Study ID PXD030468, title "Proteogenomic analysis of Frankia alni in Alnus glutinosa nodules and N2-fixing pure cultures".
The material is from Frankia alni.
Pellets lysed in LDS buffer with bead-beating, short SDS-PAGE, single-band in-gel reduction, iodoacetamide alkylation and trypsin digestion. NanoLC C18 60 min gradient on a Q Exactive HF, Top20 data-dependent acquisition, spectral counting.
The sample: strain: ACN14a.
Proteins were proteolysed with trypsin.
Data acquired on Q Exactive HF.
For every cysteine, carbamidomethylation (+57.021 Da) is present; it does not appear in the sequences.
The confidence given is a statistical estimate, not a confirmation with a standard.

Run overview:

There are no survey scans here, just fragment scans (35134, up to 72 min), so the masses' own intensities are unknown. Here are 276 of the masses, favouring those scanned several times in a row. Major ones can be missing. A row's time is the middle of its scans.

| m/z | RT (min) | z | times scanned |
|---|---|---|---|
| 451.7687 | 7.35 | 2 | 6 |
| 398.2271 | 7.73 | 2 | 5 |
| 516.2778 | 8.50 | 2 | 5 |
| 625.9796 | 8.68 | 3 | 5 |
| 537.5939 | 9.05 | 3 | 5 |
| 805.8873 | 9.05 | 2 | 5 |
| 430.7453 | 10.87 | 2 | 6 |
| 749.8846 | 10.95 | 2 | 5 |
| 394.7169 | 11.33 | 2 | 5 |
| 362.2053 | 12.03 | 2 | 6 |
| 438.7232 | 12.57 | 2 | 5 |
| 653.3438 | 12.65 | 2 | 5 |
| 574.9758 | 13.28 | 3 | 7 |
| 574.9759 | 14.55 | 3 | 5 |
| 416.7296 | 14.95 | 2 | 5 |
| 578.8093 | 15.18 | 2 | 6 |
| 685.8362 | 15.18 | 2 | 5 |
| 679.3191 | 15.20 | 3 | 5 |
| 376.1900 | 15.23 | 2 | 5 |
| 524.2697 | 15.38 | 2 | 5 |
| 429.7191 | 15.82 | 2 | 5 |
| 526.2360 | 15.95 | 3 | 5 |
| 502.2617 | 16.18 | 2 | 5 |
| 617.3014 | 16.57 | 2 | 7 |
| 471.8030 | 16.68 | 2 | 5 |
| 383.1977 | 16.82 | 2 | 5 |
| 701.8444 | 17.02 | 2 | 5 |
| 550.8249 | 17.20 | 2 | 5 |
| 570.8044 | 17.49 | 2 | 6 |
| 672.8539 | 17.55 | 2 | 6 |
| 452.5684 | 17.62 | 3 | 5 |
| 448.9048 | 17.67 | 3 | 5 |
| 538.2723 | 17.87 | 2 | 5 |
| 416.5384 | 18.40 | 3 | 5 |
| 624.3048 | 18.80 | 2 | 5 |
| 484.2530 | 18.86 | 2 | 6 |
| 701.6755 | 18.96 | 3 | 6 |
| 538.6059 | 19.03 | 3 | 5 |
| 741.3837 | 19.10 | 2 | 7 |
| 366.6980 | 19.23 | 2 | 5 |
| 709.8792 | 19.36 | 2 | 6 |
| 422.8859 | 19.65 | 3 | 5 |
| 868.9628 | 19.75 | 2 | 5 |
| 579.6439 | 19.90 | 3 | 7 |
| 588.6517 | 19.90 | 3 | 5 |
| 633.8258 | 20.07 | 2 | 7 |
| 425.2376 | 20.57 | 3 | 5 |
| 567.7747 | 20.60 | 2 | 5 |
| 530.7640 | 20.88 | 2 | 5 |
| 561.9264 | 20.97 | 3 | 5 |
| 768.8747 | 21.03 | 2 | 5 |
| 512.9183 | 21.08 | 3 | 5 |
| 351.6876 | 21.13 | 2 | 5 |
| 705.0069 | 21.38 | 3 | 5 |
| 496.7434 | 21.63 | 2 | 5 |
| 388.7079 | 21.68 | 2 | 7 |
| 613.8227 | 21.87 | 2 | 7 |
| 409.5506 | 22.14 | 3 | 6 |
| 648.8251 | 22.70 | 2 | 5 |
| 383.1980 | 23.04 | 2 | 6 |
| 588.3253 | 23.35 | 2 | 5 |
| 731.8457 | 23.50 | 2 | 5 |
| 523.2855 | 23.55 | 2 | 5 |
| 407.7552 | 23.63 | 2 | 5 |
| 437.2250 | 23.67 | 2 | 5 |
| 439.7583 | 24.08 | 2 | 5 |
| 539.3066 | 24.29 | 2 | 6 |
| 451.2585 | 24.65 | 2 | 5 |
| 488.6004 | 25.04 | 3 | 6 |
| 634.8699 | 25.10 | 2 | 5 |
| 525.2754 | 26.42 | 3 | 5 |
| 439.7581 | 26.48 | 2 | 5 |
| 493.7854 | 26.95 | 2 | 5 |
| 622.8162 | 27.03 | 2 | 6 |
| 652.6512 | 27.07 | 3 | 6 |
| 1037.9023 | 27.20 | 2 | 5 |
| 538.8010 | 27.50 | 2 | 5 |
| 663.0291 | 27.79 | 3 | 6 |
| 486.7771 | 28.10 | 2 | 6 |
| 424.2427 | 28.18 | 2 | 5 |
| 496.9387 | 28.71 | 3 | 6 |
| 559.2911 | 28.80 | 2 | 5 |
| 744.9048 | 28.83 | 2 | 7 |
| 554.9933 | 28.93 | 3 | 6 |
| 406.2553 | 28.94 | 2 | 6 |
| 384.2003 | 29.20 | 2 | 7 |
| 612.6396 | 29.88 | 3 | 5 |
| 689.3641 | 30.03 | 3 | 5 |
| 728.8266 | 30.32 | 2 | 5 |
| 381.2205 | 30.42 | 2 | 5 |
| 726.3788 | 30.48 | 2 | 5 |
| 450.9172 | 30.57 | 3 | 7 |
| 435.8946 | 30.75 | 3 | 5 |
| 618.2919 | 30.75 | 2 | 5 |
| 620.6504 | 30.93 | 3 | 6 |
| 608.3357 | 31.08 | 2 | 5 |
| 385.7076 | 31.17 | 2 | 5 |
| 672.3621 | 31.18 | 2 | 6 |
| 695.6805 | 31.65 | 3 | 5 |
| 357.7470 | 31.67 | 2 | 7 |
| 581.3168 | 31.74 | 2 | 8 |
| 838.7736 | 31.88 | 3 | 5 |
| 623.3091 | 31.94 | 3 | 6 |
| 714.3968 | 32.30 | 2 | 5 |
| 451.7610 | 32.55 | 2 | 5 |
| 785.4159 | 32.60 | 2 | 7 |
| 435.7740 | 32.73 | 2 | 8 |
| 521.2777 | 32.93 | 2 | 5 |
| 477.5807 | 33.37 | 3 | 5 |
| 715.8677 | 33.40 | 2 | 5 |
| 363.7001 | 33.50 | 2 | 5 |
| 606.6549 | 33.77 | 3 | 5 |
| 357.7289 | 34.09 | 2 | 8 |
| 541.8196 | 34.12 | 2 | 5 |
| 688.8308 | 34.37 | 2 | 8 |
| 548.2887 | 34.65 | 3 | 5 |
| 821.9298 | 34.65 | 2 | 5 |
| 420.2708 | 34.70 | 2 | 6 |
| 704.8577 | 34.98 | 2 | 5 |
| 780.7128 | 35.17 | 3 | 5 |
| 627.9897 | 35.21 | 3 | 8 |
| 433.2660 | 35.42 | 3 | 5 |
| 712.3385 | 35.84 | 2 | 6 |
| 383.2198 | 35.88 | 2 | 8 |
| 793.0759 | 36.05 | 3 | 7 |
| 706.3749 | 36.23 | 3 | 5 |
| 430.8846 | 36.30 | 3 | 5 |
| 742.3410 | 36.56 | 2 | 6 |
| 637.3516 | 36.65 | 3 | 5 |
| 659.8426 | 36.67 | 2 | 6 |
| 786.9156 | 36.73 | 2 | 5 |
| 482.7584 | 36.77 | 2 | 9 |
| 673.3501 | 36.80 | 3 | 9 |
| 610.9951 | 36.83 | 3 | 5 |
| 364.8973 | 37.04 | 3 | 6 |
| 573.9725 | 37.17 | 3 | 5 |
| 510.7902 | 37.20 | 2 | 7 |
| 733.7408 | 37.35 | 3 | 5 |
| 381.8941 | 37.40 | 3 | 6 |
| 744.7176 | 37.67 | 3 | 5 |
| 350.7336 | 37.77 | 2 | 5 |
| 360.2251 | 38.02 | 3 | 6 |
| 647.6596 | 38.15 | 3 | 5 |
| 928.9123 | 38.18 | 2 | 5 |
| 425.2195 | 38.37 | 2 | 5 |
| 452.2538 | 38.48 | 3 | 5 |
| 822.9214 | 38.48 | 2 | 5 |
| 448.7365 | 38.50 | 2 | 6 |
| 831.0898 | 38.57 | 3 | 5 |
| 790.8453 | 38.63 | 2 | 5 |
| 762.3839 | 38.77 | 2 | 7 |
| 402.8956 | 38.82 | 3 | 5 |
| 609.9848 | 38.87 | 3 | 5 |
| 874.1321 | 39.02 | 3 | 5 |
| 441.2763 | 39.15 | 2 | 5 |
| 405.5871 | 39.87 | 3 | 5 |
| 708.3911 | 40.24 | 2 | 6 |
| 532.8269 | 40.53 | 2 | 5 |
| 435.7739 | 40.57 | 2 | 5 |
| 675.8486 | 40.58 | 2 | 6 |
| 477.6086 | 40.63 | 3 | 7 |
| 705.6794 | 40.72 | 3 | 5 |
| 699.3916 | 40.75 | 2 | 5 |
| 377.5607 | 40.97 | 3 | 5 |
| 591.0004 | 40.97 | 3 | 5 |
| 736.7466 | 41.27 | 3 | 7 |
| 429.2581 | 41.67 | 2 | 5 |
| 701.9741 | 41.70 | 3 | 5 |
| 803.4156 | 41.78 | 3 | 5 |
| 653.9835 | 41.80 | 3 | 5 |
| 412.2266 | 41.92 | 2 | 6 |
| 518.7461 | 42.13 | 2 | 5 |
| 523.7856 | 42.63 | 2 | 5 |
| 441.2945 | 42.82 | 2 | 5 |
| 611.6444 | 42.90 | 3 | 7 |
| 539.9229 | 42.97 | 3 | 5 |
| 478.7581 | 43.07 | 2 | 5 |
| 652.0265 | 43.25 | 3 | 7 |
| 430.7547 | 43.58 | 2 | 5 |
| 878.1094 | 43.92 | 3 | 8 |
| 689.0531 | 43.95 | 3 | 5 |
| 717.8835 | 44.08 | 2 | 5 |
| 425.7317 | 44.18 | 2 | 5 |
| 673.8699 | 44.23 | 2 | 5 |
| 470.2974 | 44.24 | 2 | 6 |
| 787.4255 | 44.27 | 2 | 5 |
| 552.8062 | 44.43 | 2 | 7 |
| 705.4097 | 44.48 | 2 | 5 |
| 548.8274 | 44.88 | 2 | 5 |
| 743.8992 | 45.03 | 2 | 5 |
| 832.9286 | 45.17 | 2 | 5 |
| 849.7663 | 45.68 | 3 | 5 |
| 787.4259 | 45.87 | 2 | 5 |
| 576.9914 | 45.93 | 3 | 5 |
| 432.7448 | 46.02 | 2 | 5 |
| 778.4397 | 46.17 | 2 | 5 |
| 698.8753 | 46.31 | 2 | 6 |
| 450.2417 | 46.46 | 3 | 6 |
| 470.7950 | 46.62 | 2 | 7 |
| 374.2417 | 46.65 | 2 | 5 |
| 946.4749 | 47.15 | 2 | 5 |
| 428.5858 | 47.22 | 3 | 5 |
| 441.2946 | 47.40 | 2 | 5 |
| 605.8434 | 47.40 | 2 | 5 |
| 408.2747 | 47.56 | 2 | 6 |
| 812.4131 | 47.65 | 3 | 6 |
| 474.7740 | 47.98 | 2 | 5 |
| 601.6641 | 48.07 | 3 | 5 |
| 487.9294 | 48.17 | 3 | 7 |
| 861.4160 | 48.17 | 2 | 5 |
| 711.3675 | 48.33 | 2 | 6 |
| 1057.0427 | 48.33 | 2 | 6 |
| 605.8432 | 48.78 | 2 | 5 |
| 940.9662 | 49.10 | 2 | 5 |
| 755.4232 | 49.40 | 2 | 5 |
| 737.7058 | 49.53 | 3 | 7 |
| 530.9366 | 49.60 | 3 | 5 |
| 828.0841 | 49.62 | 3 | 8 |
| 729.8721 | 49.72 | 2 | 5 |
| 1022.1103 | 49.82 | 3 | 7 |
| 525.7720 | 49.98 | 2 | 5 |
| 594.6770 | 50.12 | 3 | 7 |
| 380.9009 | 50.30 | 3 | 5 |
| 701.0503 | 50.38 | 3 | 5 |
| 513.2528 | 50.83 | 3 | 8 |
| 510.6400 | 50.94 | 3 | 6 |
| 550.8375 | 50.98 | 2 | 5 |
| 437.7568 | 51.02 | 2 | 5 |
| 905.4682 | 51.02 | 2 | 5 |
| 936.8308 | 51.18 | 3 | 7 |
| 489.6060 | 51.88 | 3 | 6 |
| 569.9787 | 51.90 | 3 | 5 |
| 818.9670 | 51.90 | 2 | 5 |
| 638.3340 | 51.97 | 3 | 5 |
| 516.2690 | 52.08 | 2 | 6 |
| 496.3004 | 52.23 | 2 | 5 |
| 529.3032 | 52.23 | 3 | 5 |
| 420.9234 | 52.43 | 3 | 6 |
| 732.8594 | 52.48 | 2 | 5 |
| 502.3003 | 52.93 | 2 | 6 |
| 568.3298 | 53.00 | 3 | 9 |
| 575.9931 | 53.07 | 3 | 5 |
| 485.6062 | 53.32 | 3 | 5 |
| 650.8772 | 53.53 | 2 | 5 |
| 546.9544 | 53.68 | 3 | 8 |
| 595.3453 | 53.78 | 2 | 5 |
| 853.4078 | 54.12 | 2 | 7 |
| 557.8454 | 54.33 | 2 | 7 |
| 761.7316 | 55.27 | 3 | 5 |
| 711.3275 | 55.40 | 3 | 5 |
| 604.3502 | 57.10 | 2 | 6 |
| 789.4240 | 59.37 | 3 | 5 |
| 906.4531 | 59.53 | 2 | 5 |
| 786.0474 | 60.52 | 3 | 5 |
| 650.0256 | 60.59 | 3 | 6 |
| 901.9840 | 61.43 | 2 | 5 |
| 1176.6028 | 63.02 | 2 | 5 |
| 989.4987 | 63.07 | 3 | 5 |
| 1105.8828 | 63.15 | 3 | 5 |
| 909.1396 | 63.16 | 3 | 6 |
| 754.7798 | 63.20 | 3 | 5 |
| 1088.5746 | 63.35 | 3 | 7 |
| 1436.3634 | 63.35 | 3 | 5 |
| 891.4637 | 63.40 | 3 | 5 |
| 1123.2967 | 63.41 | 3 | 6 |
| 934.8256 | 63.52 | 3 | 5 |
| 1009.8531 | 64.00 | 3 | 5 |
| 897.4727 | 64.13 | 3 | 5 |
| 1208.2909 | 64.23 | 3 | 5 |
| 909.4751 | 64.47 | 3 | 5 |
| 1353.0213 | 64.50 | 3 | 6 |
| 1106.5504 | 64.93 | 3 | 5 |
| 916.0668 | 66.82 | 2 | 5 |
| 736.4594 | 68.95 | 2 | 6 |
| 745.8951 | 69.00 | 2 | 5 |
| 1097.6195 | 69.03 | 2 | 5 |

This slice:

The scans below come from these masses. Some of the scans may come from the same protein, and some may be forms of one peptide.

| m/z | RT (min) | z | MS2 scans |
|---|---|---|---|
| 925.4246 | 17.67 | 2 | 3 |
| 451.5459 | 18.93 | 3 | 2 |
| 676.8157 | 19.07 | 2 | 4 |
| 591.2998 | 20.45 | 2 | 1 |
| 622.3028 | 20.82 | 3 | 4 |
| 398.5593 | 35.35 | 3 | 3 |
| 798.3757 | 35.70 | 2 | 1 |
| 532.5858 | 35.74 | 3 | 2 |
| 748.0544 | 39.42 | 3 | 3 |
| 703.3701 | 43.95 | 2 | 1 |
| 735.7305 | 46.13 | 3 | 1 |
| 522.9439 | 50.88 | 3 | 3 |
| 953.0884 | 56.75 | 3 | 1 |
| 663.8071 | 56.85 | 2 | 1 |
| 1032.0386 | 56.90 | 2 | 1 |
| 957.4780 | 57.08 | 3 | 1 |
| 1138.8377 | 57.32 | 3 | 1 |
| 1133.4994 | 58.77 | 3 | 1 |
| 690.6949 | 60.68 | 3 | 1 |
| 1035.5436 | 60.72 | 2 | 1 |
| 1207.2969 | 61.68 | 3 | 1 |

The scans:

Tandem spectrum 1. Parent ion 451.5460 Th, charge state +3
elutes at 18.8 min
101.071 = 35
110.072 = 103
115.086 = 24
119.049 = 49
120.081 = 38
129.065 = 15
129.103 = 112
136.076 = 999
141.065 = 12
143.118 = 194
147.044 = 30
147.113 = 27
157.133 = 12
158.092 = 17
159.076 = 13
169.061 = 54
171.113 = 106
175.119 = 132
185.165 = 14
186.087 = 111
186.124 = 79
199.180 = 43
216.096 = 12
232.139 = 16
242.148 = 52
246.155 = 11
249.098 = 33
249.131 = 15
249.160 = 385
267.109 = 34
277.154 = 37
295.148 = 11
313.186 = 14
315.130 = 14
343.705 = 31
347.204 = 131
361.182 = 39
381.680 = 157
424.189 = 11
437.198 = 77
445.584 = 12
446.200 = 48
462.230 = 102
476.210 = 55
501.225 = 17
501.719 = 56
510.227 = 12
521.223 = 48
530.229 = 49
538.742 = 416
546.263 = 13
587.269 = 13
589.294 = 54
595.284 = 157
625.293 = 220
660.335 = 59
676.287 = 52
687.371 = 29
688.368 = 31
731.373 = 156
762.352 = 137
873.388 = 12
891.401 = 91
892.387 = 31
Top candidate: YLGQEHYDTAR - 99%
Protein: ATP synthase subunit beta (atpD, Q0RDB4)
Assigned peaks:
y1	175.119
y2	246.155
y3	347.204
y5	625.293
y6	762.352
y6^2	381.680
y8^2	510.227
y9^2	538.742
y10^2	595.284
b2	277.154
b4	462.230
b7	891.401
b7^2	446.200
y1-NH3	158.092
y8-H2O^2	501.225
y8-NH3^2	501.719
y9-NH3^2	530.229
b7-H2O	873.388
b7-H2O^2	437.198
a2	249.160
int. LG-CO	143.118
int. LG	171.113
int. GQ	186.087
int. EH-H2O	249.098
int. EH	267.109
int. GQE	315.130
imm Q	101.071
imm H	110.072
imm Y	136.076

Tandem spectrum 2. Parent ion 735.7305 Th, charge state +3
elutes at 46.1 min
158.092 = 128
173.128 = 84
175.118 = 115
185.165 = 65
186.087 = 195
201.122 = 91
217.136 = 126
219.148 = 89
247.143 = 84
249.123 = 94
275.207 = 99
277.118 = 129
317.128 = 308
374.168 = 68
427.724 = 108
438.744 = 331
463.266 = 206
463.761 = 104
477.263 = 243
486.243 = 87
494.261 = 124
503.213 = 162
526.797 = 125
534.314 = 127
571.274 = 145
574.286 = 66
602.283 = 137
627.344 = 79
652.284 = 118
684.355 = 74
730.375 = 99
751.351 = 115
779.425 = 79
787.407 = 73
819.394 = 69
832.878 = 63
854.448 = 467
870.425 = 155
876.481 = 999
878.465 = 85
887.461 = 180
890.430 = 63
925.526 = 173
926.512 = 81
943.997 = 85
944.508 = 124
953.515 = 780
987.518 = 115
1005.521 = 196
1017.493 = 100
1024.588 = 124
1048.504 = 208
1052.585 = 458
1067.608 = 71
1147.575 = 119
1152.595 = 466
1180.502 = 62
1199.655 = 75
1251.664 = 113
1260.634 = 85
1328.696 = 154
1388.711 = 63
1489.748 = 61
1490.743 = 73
Top candidate: unidentified

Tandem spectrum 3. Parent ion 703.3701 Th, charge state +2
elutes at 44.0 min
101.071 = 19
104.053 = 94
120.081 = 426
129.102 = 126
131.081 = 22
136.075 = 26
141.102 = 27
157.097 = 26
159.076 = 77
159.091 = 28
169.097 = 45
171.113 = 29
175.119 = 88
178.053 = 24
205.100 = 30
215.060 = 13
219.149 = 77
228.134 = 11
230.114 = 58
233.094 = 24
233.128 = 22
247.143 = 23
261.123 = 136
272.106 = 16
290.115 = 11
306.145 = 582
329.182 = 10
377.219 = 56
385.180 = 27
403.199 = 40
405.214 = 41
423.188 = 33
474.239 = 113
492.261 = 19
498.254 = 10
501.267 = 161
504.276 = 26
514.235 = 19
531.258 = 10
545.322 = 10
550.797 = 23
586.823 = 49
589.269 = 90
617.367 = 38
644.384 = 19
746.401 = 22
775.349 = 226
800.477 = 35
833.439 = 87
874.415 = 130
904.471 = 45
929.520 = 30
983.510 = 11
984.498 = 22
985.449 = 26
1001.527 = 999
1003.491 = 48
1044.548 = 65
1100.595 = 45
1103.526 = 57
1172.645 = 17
Top candidate: SAFVPASEITVER - 99%
Protein: Nitrogenase-stabilizing/protective protein NifW (nifW, Q0RAW2)
Assigned peaks:
y1	175.119
y4	504.276
y5	617.367
y6	746.401
y7	833.439
y8	904.471
y9	1001.527
y9^2	501.267
y10	1100.595
y10^2	550.797
b2	159.076
b3	306.145
b4	405.214
y9-H2O	983.510
y9-NH3	984.498
y9-H2O^2	492.261
a2	131.081
a4	377.219
int. PA-CO	141.102
int. PA	169.097
int. FV-CO	219.149
int. FV	247.143
int. PASEI	498.254
imm F	120.081
Looks chimeric with: LGMTQVWDANNR, charge 2, m/z 702.84; its peaks: b2 171.113, b4 403.199, y4 474.239, b5 531.258, y5 589.269, y6 775.349, y7 874.415, y9 1103.526

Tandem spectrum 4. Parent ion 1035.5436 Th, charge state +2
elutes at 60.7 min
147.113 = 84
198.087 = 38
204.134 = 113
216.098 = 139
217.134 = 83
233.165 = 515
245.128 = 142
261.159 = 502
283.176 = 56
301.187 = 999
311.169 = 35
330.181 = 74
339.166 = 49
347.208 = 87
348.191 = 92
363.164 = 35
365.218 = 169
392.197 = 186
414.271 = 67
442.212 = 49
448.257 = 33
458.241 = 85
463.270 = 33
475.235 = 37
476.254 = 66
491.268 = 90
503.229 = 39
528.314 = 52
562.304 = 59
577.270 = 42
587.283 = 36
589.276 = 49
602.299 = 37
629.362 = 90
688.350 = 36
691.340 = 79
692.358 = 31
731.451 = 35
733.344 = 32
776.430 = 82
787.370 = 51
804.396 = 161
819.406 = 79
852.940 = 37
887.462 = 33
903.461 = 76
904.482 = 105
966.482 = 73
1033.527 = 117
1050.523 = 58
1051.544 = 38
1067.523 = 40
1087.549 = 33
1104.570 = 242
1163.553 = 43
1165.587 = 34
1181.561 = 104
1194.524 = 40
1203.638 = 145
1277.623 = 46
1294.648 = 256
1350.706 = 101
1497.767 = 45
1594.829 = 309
Top candidate: FLSQPFFVAEQFTNIPGK - 99%
Protein: ATP synthase subunit beta (atpD, Q0RDB4)
Assigned peaks:
y1	147.113
y2	204.134
y3	301.187
y4	414.271
y5	528.314
y6	629.362
y7	776.430
y8	904.482
y9	1033.527
y10	1104.570
y11	1203.638
y12	1350.706
y13	1497.767
y14	1594.829
b2	261.159
b3	348.191
b4	476.254
b11	1294.648
y3-H2O	283.176
y8-NH3	887.462
y10-NH3	1087.549
y15-H2O^2	852.940
b3-H2O	330.181
b4-H2O	458.241
b11-NH3	1277.623
a2	233.165
a4	448.257
int. SQ-H2O	198.087
int. SQ	216.098
int. PF-CO	217.134
int. PF	245.128
int. FTN	363.164
int. PFF	392.197
int. PFFV	491.268
int. PFFVA	562.304
int. PFFVAE	691.340

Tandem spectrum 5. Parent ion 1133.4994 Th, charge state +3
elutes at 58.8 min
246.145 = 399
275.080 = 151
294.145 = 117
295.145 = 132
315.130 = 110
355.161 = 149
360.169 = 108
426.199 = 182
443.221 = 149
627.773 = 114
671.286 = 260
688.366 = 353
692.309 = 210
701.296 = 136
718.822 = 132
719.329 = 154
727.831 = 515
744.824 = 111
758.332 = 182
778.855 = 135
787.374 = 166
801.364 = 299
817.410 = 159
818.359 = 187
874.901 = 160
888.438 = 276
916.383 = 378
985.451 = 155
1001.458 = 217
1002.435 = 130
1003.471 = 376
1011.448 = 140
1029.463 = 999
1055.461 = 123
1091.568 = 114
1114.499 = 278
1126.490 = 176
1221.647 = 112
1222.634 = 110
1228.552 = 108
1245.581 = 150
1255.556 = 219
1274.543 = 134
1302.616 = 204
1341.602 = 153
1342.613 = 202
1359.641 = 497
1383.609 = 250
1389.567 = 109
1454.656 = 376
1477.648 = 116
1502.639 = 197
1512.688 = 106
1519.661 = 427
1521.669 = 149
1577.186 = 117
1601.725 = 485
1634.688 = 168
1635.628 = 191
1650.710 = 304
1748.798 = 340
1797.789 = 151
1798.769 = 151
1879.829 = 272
Top candidate: LSQGDYDHLPEQAFFMCGGIEDAEKNAENL - 99%
Protein: ATP synthase subunit beta (atpD, Q0RDB4)
Assigned peaks:
y2	246.145
y6	688.366
y7	817.410
y8	888.438
y9	1003.471
y11	1245.581
y12	1302.616
y13	1359.641
y14	1519.661
y15	1650.710
y16	1797.789
b8	916.383
b9	1029.463
b11	1255.556
b12	1383.609
b12^2	692.309
b13	1454.656
b13^2	727.831
b14	1601.725
b14^2	801.364
b15	1748.798
b15^2	874.901
b16	1879.829
b28^2	1577.186
y9-H2O	985.451
y10-H2O	1114.499
y13-NH3	1342.613
y14-NH3	1502.639
y29-NH3^2	1634.688
b9-H2O	1011.448
b13-H2O^2	718.822
int. CGG	275.080
int. FF	295.145
int. NAE	315.130
int. PEQ	355.161
int. PEQA	426.199
int. AEKN	443.221
b13-H2O^2 isotope	719.329

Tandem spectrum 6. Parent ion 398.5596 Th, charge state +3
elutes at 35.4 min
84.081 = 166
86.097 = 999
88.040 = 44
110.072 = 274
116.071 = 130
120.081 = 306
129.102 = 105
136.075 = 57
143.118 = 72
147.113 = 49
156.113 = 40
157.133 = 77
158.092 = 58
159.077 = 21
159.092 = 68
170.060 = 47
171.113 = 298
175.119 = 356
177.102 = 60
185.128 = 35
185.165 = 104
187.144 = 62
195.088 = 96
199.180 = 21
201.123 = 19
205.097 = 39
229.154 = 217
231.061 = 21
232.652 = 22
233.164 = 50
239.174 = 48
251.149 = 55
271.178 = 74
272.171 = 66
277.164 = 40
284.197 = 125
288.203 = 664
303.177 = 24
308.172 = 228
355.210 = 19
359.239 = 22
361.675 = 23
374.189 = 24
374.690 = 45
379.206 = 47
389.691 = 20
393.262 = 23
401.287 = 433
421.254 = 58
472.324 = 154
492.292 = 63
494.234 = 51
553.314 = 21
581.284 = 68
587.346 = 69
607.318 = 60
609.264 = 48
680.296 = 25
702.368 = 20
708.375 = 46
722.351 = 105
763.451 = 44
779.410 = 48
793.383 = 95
Top candidate: LGHLADDAILR - 99%
Protein: Uncharacterized protein (FRAAL5837, Q0RDK0)
Assigned peaks:
y1	175.119
y2	288.203
y3	401.287
y4	472.324
y5	587.346
b2	171.113
b3	308.172
b4	421.254
b5	492.292
b6	607.318
b7	722.351
b7^2	361.675
b8	793.383
y1-NH3	158.092
y2-NH3	271.178
a2	143.118
a4	393.262
int. LA-CO	157.133
int. LA	185.128
int. GH	195.088
int. DD	231.061
int. HL	251.149
int. GHLA	379.206
imm L/I	86.097
imm D	88.040
imm H	110.072

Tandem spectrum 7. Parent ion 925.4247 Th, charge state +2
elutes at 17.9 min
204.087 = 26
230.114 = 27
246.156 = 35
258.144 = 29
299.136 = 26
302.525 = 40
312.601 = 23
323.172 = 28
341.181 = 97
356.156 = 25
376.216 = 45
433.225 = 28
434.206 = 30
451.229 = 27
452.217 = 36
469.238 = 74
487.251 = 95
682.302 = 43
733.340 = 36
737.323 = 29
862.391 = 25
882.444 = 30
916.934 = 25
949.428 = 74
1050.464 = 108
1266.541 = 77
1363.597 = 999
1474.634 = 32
Top candidate: LGSTQPSETSEQTEEAR - 99%
Protein: Nitrogenase-stabilizing/protective protein NifW (nifW, Q0RAW2)
Assigned peaks:
y2	246.156
y6	733.340
y7	862.391
y8	949.428
y9	1050.464
y11	1266.541
y12	1363.597
y12^2	682.302
b3	258.144
b5	487.251
y13-NH3	1474.634
y13-H2O^2	737.323
b4-H2O	341.181
b5-H2O	469.238
int. TQ	230.114

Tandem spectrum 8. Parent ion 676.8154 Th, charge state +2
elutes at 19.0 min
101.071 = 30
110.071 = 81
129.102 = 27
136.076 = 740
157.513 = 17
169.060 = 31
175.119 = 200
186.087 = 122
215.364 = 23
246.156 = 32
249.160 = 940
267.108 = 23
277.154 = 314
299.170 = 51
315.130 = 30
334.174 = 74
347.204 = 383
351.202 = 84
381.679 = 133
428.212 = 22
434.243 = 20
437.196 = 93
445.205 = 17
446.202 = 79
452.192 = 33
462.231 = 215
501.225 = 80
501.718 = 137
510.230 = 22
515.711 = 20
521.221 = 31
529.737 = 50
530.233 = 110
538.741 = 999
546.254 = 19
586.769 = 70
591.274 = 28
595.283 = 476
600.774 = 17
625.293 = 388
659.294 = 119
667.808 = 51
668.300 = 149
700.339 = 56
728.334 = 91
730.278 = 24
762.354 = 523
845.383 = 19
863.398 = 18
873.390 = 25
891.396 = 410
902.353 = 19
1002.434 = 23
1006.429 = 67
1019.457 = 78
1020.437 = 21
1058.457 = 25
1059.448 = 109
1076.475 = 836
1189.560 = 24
The same neutral mass as scan 1, at another charge and at about the same time. The peaks in common include that scan's y2, y3, y5, y6, y6^2, y8^2, y9^2 and y10^2.
Top candidate: YLGQEHYDTAR - 99%
Protein: ATP synthase subunit beta (atpD, Q0RDB4)
Assigned peaks:
y1	175.119
y2	246.156
y3	347.204
y5	625.293
y6	762.354
y6^2	381.679
y8	1019.457
y8^2	510.230
y9	1076.475
y9^2	538.741
y10	1189.560
y10^2	595.283
b2	277.154
b3	334.174
b4	462.231
b5	591.274
b6	728.334
b7	891.396
b7^2	446.202
b8	1006.429
y8-NH3	1002.434
y8-H2O^2	501.225
y8-NH3^2	501.718
y9-H2O	1058.457
y9-NH3	1059.448
y9-H2O^2	529.737
y9-NH3^2	530.233
y10-NH3^2	586.769
b4-NH3	445.205
b7-H2O	873.390
b7-H2O^2	437.196
a2	249.160
a6	700.339
a7	863.398
prec-H2O^2	667.808
prec-NH3^2	668.300
int. GQ	186.087
int. EH	267.108
int. LGQ	299.170
int. GQE	315.130
int. LGQE	428.212
int. GQEH	452.192
imm Q	101.071
imm H	110.071
imm Y	136.076

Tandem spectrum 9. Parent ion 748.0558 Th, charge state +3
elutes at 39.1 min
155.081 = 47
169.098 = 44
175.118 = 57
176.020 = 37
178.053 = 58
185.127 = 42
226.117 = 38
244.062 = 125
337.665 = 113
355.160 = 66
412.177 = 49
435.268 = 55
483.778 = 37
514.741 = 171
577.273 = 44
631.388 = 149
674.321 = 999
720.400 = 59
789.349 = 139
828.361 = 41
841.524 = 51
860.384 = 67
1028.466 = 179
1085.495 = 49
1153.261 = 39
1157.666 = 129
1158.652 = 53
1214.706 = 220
Top candidate: ALLHPVPLSTGAGPAADPGGSGGSR - 90%
Protein: cysteine desulfurase (nifS, Q0RAW7)
Assigned peaks:
y1	175.118
y7	577.273
y8	674.321
y8^2	337.665
y9	789.349
y10	860.384
y12	1028.466
y12^2	514.741
y13	1085.495
b2	185.127
b4	435.268
b6	631.388
b8	841.524
b12	1157.666
b13	1214.706
int. GP	155.081
int. PA	169.098
int. AGP	226.117
int. PAAD	355.160

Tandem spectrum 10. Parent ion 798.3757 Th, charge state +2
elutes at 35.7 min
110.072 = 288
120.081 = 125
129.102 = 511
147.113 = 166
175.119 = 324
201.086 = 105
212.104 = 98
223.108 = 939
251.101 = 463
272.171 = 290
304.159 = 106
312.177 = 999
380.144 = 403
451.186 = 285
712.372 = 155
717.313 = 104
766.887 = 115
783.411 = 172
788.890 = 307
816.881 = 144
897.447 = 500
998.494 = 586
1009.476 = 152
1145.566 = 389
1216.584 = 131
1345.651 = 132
Top candidate: SYEAFTNATALDHR - 99%
Protein: Nitrogenase-stabilizing/protective protein NifW (nifW, Q0RAW2)
Assigned peaks:
y1	175.119
y2	312.177
y6	712.372
y7	783.411
y8	897.447
y9	998.494
y10	1145.566
y12	1345.651
b2	251.101
b3	380.144
b4	451.186
a2	223.108
int. EA	201.086
imm H	110.072
imm F	120.081

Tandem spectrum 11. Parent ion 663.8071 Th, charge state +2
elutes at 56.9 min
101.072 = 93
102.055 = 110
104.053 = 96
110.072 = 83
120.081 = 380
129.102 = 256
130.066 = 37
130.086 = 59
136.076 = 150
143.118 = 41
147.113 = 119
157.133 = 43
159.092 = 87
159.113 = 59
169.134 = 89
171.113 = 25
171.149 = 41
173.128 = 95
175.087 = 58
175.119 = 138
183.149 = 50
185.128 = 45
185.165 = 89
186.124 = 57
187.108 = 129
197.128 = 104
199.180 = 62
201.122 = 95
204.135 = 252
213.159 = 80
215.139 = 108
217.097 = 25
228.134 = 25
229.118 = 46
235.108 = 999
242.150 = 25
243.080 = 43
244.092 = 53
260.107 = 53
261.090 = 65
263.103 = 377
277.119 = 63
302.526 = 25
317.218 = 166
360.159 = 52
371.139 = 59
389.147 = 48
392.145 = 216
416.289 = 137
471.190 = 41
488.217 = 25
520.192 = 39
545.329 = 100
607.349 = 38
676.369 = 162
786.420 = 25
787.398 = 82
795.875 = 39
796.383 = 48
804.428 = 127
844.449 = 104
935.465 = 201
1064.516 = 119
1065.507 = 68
Top candidate: no confident match

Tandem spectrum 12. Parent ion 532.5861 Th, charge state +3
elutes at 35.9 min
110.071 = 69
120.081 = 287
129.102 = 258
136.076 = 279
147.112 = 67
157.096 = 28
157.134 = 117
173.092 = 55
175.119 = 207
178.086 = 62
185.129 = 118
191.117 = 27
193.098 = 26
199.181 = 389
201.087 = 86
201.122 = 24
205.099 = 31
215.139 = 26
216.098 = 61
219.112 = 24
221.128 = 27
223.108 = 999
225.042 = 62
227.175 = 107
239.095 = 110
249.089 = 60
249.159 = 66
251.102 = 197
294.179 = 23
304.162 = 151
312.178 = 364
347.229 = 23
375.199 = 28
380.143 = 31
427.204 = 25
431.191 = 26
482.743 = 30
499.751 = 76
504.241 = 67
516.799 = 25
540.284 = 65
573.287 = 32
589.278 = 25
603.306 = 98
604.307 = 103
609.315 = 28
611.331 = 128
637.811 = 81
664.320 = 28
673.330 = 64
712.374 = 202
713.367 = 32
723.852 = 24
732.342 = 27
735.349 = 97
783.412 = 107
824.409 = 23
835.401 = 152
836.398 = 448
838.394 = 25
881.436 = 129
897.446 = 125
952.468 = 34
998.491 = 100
The same neutral mass as scan 10, in a different charge state and at about the same time. The peaks in common include scan 10's b2, b3, y1, y2, y6, y7, y8 and y9.
Top candidate: SYEAFTNATALDHR - 99%
Protein: Nitrogenase-stabilizing/protective protein NifW (nifW, Q0RAW2)
Assigned peaks:
y1	175.119
y2	312.178
y3	427.204
y4	540.284
y5	611.331
y6	712.374
y7	783.412
y8	897.446
y9	998.491
y9^2	499.751
y10^2	573.287
y12^2	673.330
b2	251.102
b3	380.143
y3-H2O^2	205.099
y12-H2O^2	664.320
a2	223.108
int. AL-CO	157.134
int. AT	173.092
int. AL	185.129
int. AF-CO	191.117
int. EA	201.087
int. TN	216.098
int. AF	219.112
imm H	110.071
imm F	120.081
imm Y	136.076

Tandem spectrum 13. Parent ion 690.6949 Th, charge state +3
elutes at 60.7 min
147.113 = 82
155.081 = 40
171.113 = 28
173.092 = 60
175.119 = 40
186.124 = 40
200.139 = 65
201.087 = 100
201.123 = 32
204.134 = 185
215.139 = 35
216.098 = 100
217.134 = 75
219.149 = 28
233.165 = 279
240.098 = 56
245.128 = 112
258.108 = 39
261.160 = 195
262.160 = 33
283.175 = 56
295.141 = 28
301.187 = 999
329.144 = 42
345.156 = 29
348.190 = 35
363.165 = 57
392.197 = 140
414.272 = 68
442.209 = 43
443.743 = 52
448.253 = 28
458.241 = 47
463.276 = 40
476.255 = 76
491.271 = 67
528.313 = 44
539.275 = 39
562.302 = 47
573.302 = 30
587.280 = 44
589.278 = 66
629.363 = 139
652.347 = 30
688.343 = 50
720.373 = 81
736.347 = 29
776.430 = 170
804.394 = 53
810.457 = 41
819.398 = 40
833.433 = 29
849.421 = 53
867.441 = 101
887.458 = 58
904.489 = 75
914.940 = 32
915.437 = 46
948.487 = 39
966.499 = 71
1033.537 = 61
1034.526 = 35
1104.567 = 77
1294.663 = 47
The same neutral mass as scan 4, in a different charge state and at about the same time. The peaks in common include that scan's y3, y4, y5, y6, y7, y8, y9 and y10.
Top candidate: FLSQPFFVAEQFTNIPGK - 99%
Protein: ATP synthase subunit beta (atpD, Q0RDB4)
Assigned peaks:
y1	147.113
y2	204.134
y3	301.187
y4	414.272
y5	528.313
y6	629.363
y7	776.430
y8	904.489
y9	1033.537
y10	1104.567
b2	261.160
b3	348.190
b4	476.255
b5	573.302
b6	720.373
b7	867.441
y2-H2O	186.124
y3-H2O	283.175
y8-NH3	887.458
y8-H2O^2	443.743
b4-H2O	458.241
a2	233.165
a4	448.253
int. PG	155.081
int. VA	171.113
int. AE-CO	173.092
int. AE	201.087
int. LS	201.123
int. SQ	216.098
int. PF-CO	217.134
int. EQ-H2O	240.098
int. PF	245.128
int. EQ	258.108
int. FF	295.141
int. AEQ	329.144
int. FTN-H2O	345.156
int. FTN	363.165
int. PFF	392.197
int. PFFVA	562.302

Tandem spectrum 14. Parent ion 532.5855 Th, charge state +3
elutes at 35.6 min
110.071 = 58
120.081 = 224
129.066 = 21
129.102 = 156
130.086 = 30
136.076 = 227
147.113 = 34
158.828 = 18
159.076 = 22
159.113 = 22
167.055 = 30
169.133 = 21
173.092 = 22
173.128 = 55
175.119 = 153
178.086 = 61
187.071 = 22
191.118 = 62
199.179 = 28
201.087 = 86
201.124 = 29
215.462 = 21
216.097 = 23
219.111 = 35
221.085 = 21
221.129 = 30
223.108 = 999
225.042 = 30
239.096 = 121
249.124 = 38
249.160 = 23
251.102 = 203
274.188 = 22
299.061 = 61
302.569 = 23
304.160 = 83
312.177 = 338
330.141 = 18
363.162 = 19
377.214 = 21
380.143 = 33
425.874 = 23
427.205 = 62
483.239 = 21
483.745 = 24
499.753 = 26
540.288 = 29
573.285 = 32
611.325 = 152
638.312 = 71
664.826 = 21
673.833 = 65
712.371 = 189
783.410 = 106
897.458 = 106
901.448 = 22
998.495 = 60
The same precursor as scan 12 and at about the same time. The peaks in common include that scan's y4, y5, y6, y7, y8, y9, y9^2 and y10^2.
Top candidate: SYEAFTNATALDHR - 99%
Protein: Nitrogenase-stabilizing/protective protein NifW (nifW, Q0RAW2)
Assigned peaks:
y1	175.119
y2	312.177
y3	427.205
y4	540.288
y5	611.325
y6	712.371
y7	783.410
y8	897.458
y9	998.495
y9^2	499.753
y10^2	573.285
b2	251.102
b3	380.143
a2	223.108
int. AT	173.092
int. AF-CO	191.118
int. EA	201.087
int. TN	216.097
int. AF	219.111
int. FT-CO	221.129
int. FT	249.124
imm H	110.071
imm F	120.081
imm Y	136.076

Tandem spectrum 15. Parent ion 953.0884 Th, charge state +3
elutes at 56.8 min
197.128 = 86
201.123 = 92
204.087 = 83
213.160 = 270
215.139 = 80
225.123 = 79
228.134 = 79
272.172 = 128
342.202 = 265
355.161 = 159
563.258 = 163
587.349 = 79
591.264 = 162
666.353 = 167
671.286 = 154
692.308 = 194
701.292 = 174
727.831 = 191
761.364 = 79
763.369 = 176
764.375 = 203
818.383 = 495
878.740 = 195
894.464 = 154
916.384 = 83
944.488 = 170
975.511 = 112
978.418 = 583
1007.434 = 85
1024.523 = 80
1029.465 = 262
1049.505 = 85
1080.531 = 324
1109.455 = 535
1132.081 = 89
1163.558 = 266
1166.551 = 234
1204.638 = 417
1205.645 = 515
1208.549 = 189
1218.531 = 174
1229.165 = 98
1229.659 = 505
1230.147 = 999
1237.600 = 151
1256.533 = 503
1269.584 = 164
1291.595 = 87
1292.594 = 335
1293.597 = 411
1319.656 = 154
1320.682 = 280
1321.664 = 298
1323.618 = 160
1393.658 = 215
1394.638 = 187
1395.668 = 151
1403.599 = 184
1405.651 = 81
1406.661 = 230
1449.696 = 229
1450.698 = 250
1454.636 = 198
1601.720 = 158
Compared with scan 5, the neutral mass is about 541.23 Da lighter. The peaks in common include that scan's b8, b9, b12^2, b13, b13^2 and b14. Moved by the same mass: that scan's y14 to 978.418 (y9 here), y15 to 1109.455 (y10 here), y16 to 1256.533 (y11 here).
Top candidate: LSQGDYDHLPEQAFFMCGGIEDAEK - 90%
Protein: ATP synthase subunit beta (atpD, Q0RDB4)
Assigned peaks:
y5	591.264
y7	761.364
y8	818.383
y9	978.418
y10	1109.455
y11	1256.533
y12	1403.599
b2	201.123
b8	916.384
b9	1029.465
b12^2	692.308
b13	1454.636
b13^2	727.831
b14	1601.720
int. GGI	228.134
int. PEQ	355.161

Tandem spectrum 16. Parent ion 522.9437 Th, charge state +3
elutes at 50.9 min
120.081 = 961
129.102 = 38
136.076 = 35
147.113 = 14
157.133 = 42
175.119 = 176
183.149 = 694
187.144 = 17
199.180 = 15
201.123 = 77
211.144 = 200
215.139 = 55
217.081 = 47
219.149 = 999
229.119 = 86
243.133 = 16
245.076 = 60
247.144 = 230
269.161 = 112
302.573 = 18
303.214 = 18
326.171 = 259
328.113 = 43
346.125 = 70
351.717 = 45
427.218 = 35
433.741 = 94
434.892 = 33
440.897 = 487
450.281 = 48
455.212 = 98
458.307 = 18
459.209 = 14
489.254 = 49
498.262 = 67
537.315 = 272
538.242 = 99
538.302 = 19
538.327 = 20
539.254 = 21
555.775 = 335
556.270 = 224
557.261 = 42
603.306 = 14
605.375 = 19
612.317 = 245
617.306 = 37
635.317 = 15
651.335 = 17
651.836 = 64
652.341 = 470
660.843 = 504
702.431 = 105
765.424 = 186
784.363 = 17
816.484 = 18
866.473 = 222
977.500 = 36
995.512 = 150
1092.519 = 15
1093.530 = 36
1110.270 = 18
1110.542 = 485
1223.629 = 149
Top candidate: FVPLDETIDSFKR - 99%
Protein: ATP synthase subunit beta (atpD, Q0RDB4)
Assigned peaks:
y1	175.119
y2	303.214
y3	450.281
y4	537.315
y4^2	269.161
y5	652.341
y6	765.424
y7	866.473
y7^2	433.741
y8	995.512
y8^2	498.262
y9	1110.542
y9^2	555.775
y10	1223.629
y10^2	612.317
y11^2	660.843
y11^3	440.897
b2	247.144
y5-NH3	635.317
y8-H2O	977.500
y8-H2O^2	489.254
y10-H2O^2	603.306
y11-H2O^2	651.836
a2	219.149
int. PL-CO	183.149
int. TI-CO	187.144
int. LD-CO	201.123
int. PL	211.144
int. TI	215.139
int. DE-CO	217.081
int. LD	229.119
int. DE	245.076
int. PLD	326.171
int. DET-H2O	328.113
int. DET	346.125
int. PLDE	455.212
int. LDET	459.209
imm F	120.081

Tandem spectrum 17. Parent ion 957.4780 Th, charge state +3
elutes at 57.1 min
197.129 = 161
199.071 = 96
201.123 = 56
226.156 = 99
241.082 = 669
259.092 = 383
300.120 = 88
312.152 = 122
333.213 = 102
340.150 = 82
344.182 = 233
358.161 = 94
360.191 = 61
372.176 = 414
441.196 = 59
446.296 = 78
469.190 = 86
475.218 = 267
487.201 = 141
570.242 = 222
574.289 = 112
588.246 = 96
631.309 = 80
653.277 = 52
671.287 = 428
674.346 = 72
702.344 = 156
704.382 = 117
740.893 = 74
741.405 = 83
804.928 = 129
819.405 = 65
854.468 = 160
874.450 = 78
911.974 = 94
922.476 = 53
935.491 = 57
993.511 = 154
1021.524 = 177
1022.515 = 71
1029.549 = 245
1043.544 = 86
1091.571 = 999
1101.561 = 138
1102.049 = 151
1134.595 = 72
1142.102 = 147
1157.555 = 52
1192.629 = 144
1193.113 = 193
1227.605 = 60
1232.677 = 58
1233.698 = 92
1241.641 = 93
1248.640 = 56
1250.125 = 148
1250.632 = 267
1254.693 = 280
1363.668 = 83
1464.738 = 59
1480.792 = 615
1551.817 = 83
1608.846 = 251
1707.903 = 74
Top candidate: (ac)-SEIDTTPVYDVGAPEPKPIDEELSVK - 99%
Protein: Uncharacterized protein (FRAAL5837, Q0RDK0)
Assigned peaks:
y3	333.213
y4	446.296
y6	704.382
y7	819.405
y9	1029.549
y11	1254.693
y13	1480.792
y13^2	740.893
y14	1551.817
y15	1608.846
y15^2	804.928
y16	1707.903
y16^2	854.468
y17^2	911.974
y18^2	993.511
y20^2	1091.571
y21^2	1142.102
y22^2	1192.629
y23^2	1250.125
b2	259.092
b3	372.176
b4	487.201
b5	588.246
b2-H2O	241.082
b4-H2O	469.190
b5-H2O	570.242
b6-H2O	671.287
a3	344.182
int. PV	197.129
int. LS	201.123
int. PK	226.156
int. EID-H2O	340.150
int. EID	358.161
int. PVY	360.191
int. PVYD	475.218
int. PVYDV	574.289
int. PVYDVG	631.309
y23^2 isotope	1250.632

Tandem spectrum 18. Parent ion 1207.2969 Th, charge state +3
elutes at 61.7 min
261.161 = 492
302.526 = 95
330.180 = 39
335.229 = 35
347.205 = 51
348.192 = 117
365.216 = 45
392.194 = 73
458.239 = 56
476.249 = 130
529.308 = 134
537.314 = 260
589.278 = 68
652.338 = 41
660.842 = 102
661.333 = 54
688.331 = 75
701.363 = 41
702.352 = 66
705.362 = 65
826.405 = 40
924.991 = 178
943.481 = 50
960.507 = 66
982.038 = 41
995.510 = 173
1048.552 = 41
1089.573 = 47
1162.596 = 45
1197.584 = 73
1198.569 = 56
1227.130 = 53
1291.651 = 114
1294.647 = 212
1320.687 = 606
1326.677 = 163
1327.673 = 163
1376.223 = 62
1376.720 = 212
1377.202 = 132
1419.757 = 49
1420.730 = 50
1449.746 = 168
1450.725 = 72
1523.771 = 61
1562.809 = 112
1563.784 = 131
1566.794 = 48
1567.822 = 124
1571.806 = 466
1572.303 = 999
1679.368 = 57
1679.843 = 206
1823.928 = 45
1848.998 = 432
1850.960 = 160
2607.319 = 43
Top candidate: FLSQPFFVAEQFTN(deam)IPGKFVPLDETIDSFKR as its M+1 isotope - 65%; FLSQPFFVAEQFTNIPGKFVPLDETIDSFKR as its M+2 isotope - 25%
A deamidated peptide is hard to tell from a heavier isotope of the unmodified one.
Protein: ATP synthase subunit beta (atpD, Q0RDB4)
Assigned peaks (best match):
y4	537.314
y5	652.338
y8	995.510
y11	1320.687
y11^2	660.842
y12	1419.757
y13	1566.794
y16	1848.998
y16^2	924.991
y19^2	1089.573
y21^2	1227.130
y22^2	1291.651
y24^2	1376.720
y26^2	1523.771
y27^2	1572.303
y29^2	1679.843
b2	261.161
b3	348.192
b4	476.249
b11	1294.647
b24^2	1377.202
y12-H2O^2	701.363
y27-NH3^2	1563.784
b3-H2O	330.180
b4-H2O	458.239
b6-H2O	702.352
b23-NH3	2607.319
int. PFF	392.194
int. PGKFV	529.308

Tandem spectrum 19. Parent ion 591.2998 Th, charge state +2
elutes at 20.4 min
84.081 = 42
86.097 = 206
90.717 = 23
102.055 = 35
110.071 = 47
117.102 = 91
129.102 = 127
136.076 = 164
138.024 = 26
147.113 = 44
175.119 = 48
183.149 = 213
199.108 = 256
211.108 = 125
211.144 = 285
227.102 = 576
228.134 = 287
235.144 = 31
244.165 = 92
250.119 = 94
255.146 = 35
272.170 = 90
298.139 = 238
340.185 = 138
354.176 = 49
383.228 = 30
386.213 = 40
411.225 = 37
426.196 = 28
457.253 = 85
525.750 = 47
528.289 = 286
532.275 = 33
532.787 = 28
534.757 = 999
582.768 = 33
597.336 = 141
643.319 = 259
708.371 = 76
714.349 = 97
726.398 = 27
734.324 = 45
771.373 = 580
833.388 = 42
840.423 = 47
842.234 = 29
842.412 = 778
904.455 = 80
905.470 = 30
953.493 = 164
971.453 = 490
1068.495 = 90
Top candidate: LPEAGADAANPR - 99%
Protein: Nitrogenase-stabilizing/protective protein NifW (nifW, Q0RAW2)
Assigned peaks:
y1	175.119
y2	272.170
y3	386.213
y4	457.253
y5	528.289
y6	643.319
y7	714.349
y8	771.373
y9	842.412
y10	971.453
y11	1068.495
y11^2	534.757
b2	211.144
b3	340.185
b4	411.225
y2-NH3	255.146
y11-H2O^2	525.750
a2	183.149
a4	383.228
int. PE-CO	199.108
int. PE	227.102
int. PEA	298.139
int. AANP	354.176
int. PEAGA	426.196
imm L/I	86.097
imm E	102.055

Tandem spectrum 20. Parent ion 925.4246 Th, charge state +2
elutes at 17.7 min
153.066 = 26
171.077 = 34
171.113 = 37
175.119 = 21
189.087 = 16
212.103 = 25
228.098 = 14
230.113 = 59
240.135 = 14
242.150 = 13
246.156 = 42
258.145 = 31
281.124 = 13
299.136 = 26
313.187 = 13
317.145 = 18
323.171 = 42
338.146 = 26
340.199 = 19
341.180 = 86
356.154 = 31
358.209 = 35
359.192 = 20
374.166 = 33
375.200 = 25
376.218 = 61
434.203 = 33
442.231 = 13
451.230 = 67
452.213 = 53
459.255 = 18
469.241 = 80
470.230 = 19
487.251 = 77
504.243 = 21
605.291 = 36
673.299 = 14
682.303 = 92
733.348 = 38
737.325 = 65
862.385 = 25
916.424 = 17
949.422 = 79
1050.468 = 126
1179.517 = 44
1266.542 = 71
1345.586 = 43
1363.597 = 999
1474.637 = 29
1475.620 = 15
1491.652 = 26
The same precursor as scan 7 and at about the same time. Shared peaks include that scan's y2, y6, y7, y8, y9, y11, y12 and y12^2.
Top candidate: LGSTQPSETSEQTEEAR - 99%
Protein: Nitrogenase-stabilizing/protective protein NifW (nifW, Q0RAW2)
Assigned peaks:
y1	175.119
y2	246.156
y3	375.200
y4	504.243
y5	605.291
y6	733.348
y7	862.385
y8	949.422
y9	1050.468
y10	1179.517
y11	1266.542
y12	1363.597
y12^2	682.303
y13	1491.652
b2	171.113
b3	258.145
b4	359.192
b5	487.251
y12-H2O	1345.586
y12-H2O^2	673.299
y13-NH3	1474.637
y13-H2O^2	737.325
b3-H2O	240.135
b4-H2O	341.180
b5-H2O	469.241
a5	459.255
prec-H2O^2	916.424
int. ST-H2O	171.077
int. ST	189.087
int. TQ-H2O	212.103
int. TQ	230.113
int. STQ-H2O	299.136
int. STQ	317.145
int. GSTQ	374.166

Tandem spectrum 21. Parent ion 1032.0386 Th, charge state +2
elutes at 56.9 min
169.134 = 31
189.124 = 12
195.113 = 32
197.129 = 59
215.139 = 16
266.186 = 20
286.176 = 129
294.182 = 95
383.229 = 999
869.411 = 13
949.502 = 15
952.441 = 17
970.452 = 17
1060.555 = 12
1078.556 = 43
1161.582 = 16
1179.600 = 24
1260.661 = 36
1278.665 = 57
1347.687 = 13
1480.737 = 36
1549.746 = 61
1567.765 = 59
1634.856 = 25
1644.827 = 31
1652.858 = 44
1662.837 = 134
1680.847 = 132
Top candidate: EINAGLLTHETVSDSLPPVA - 90%
Protein: DNA-directed RNA polymerase subunit omega (rpoZ, Q0RF85)
Assigned peaks:
y2	189.124
y3	286.176
y4	383.229
b9	949.502
b10	1078.556
b11	1179.600
b12	1278.665
b14	1480.737
b15	1567.765
b16	1680.847
b10-H2O	1060.555
b11-H2O	1161.582
b12-H2O	1260.661
b13-H2O	1347.687
b15-H2O	1549.746
b16-H2O	1662.837
a2	215.139
a16	1652.858
int. PV-CO	169.134
int. PP	195.113
int. PV	197.129
int. PPV	294.182

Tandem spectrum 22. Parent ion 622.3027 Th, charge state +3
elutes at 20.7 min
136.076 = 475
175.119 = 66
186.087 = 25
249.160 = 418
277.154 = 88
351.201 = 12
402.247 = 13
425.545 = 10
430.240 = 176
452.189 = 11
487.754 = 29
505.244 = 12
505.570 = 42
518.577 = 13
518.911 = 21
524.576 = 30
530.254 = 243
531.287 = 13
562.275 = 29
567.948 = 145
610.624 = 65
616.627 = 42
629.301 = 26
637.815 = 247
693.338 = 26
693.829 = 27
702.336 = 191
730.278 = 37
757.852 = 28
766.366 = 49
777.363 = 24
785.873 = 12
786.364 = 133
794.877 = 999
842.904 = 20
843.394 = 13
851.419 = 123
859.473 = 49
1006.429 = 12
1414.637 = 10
Against scan 8, this peptide measures about 512.27 Da heavier. Recurring here: that scan's b2, b8 and y1. Shifted by that mass, divided by the ion's charge: that scan's y3 to 859.473 (y7 here), y6^2 to 637.815 (y10^2 here), y8^2 to 766.366 (y12^2 here), y9^2 to 794.877 (y13^2 here), y10^2 to 851.419 (y14^2 here).
Top candidate: YLGQEHYDTAREVQR - 99%
Protein: ATP synthase subunit beta (atpD, Q0RDB4)
Assigned peaks:
y1	175.119
y3	402.247
y4	531.287
y7	859.473
y7^2	430.240
y8^2	487.754
y10^2	637.815
y11^2	702.336
y12^2	766.366
y13^2	794.877
y13^3	530.254
y14^2	851.419
y14^3	567.948
b2	277.154
b8	1006.429
y10-NH3^2	629.301
y11-H2O^2	693.338
y11-NH3^2	693.829
y12-NH3^2	757.852
y13-H2O^2	785.873
y13-NH3^2	786.364
y14-NH3^2	842.904
a2	249.160
prec-NH3^3	616.627
int. GQ	186.087
int. GQEH	452.189
imm Y	136.076

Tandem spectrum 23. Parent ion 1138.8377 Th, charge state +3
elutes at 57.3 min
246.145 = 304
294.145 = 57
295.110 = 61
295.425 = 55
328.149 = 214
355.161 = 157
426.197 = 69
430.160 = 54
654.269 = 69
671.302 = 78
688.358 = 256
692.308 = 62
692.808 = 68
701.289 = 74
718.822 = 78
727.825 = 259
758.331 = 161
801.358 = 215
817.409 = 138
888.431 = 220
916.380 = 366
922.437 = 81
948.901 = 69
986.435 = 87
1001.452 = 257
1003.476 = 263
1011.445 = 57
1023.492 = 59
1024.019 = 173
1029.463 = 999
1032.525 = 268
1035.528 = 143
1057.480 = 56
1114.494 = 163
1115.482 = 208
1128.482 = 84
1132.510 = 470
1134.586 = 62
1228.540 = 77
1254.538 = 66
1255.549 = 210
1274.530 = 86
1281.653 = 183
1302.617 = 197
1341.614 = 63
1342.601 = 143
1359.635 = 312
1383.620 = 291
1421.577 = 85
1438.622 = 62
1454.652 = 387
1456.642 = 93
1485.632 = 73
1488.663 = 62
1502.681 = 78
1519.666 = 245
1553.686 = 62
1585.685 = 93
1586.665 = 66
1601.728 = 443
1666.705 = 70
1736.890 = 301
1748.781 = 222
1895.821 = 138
Compared with scan 5, this peptide measures about 16.01 Da heavier. Recurring here: scan 5's y2, y6, y7, y8, y9, y12, y13 and y14. Moved by the same mass: that scan's b16 to 1895.821, y15 to 1666.705.
Top candidate: LSQGDYDHLPEQAFFM(ox)CGGIEDAEKNAENL - 99%
Protein: ATP synthase subunit beta (atpD, Q0RDB4)
Assigned peaks:
y2	246.145
y6	688.358
y7	817.409
y8	888.431
y9	1003.476
y10	1132.510
y12	1302.617
y13	1359.635
y14	1519.666
y15	1666.705
b8	916.380
b9	1029.463
b11	1255.549
b12	1383.620
b12^2	692.308
b13	1454.652
b13^2	727.825
b14	1601.728
b14^2	801.358
b15	1748.781
b16	1895.821
y9-NH3	986.435
y10-H2O	1114.494
y10-NH3	1115.482
y13-H2O	1341.614
y13-NH3	1342.601
b9-H2O	1011.445
b13-H2O^2	718.822
int. FM(ox)	295.110
int. PEQ	355.161
int. PEQA	426.197
b12^2 isotope	692.808

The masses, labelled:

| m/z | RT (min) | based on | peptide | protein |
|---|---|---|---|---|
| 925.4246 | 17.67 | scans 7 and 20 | LGSTQPSETSEQTEEAR | nifW |
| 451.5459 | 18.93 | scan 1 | YLGQEHYDTAR | atpD |
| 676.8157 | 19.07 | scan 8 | YLGQEHYDTAR | atpD |
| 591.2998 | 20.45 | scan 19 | LPEAGADAANPR | nifW |
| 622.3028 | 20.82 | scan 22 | YLGQEHYDTAREVQR | atpD |
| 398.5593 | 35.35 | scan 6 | LGHLADDAILR | Uncharacterized protein (Q0RDK0) |
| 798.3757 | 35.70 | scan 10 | SYEAFTNATALDHR | nifW |
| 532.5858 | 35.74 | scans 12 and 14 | SYEAFTNATALDHR | nifW |
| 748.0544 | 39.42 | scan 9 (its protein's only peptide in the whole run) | ALLHPVPLSTGAGPAADPGGSGGSR | nifS (rests on one peptide) |
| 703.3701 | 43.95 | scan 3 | SAFVPASEITVER | nifW |
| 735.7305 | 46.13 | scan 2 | unlabelled | - |
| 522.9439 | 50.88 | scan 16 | FVPLDETIDSFKR | atpD |
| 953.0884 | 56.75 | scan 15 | LSQGDYDHLPEQAFFMCGGIEDAEK | atpD |
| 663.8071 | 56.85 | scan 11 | unlabelled | - |
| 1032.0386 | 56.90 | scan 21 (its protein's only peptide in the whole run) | EINAGLLTHETVSDSLPPVA | rpoZ (rests on one peptide) |
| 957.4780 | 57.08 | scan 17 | (ac)-SEIDTTPVYDVGAPEPKPIDEELSVK | Uncharacterized protein (Q0RDK0) |
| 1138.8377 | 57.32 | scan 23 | LSQGDYDHLPEQAFFM(ox)CGGIEDAEKNAENL | atpD |
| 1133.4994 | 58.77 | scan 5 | LSQGDYDHLPEQAFFMCGGIEDAEKNAENL | atpD |
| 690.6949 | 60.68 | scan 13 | FLSQPFFVAEQFTNIPGK | atpD |
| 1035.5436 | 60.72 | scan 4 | FLSQPFFVAEQFTNIPGK | atpD |
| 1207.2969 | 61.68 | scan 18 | FLSQPFFVAEQFTN(deam)IPGKFVPLDETIDSFKR as its M+1 isotope (uncertain) | atpD |

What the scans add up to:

- Scans 1, 4, 5, 8, 13, 15, 16, 18, 22 and 23: 7 peptides of ATP synthase subunit beta (atpD, Q0RDB4). These scans cover residues 368-382 and 419-479 of its 479 residues.
- Scans 3, 7, 10, 12, 14, 19 and 20: 4 peptides of Nitrogenase-stabilizing/protective protein NifW (nifW, Q0RAW2). These scans cover residues 53-64, 77-90 and 102-131 of its 131 residues.
- Scans 6 and 17: 2 peptides of Uncharacterized protein (FRAAL5837, Q0RDK0). These scans cover residues 2-38 of its 87 residues.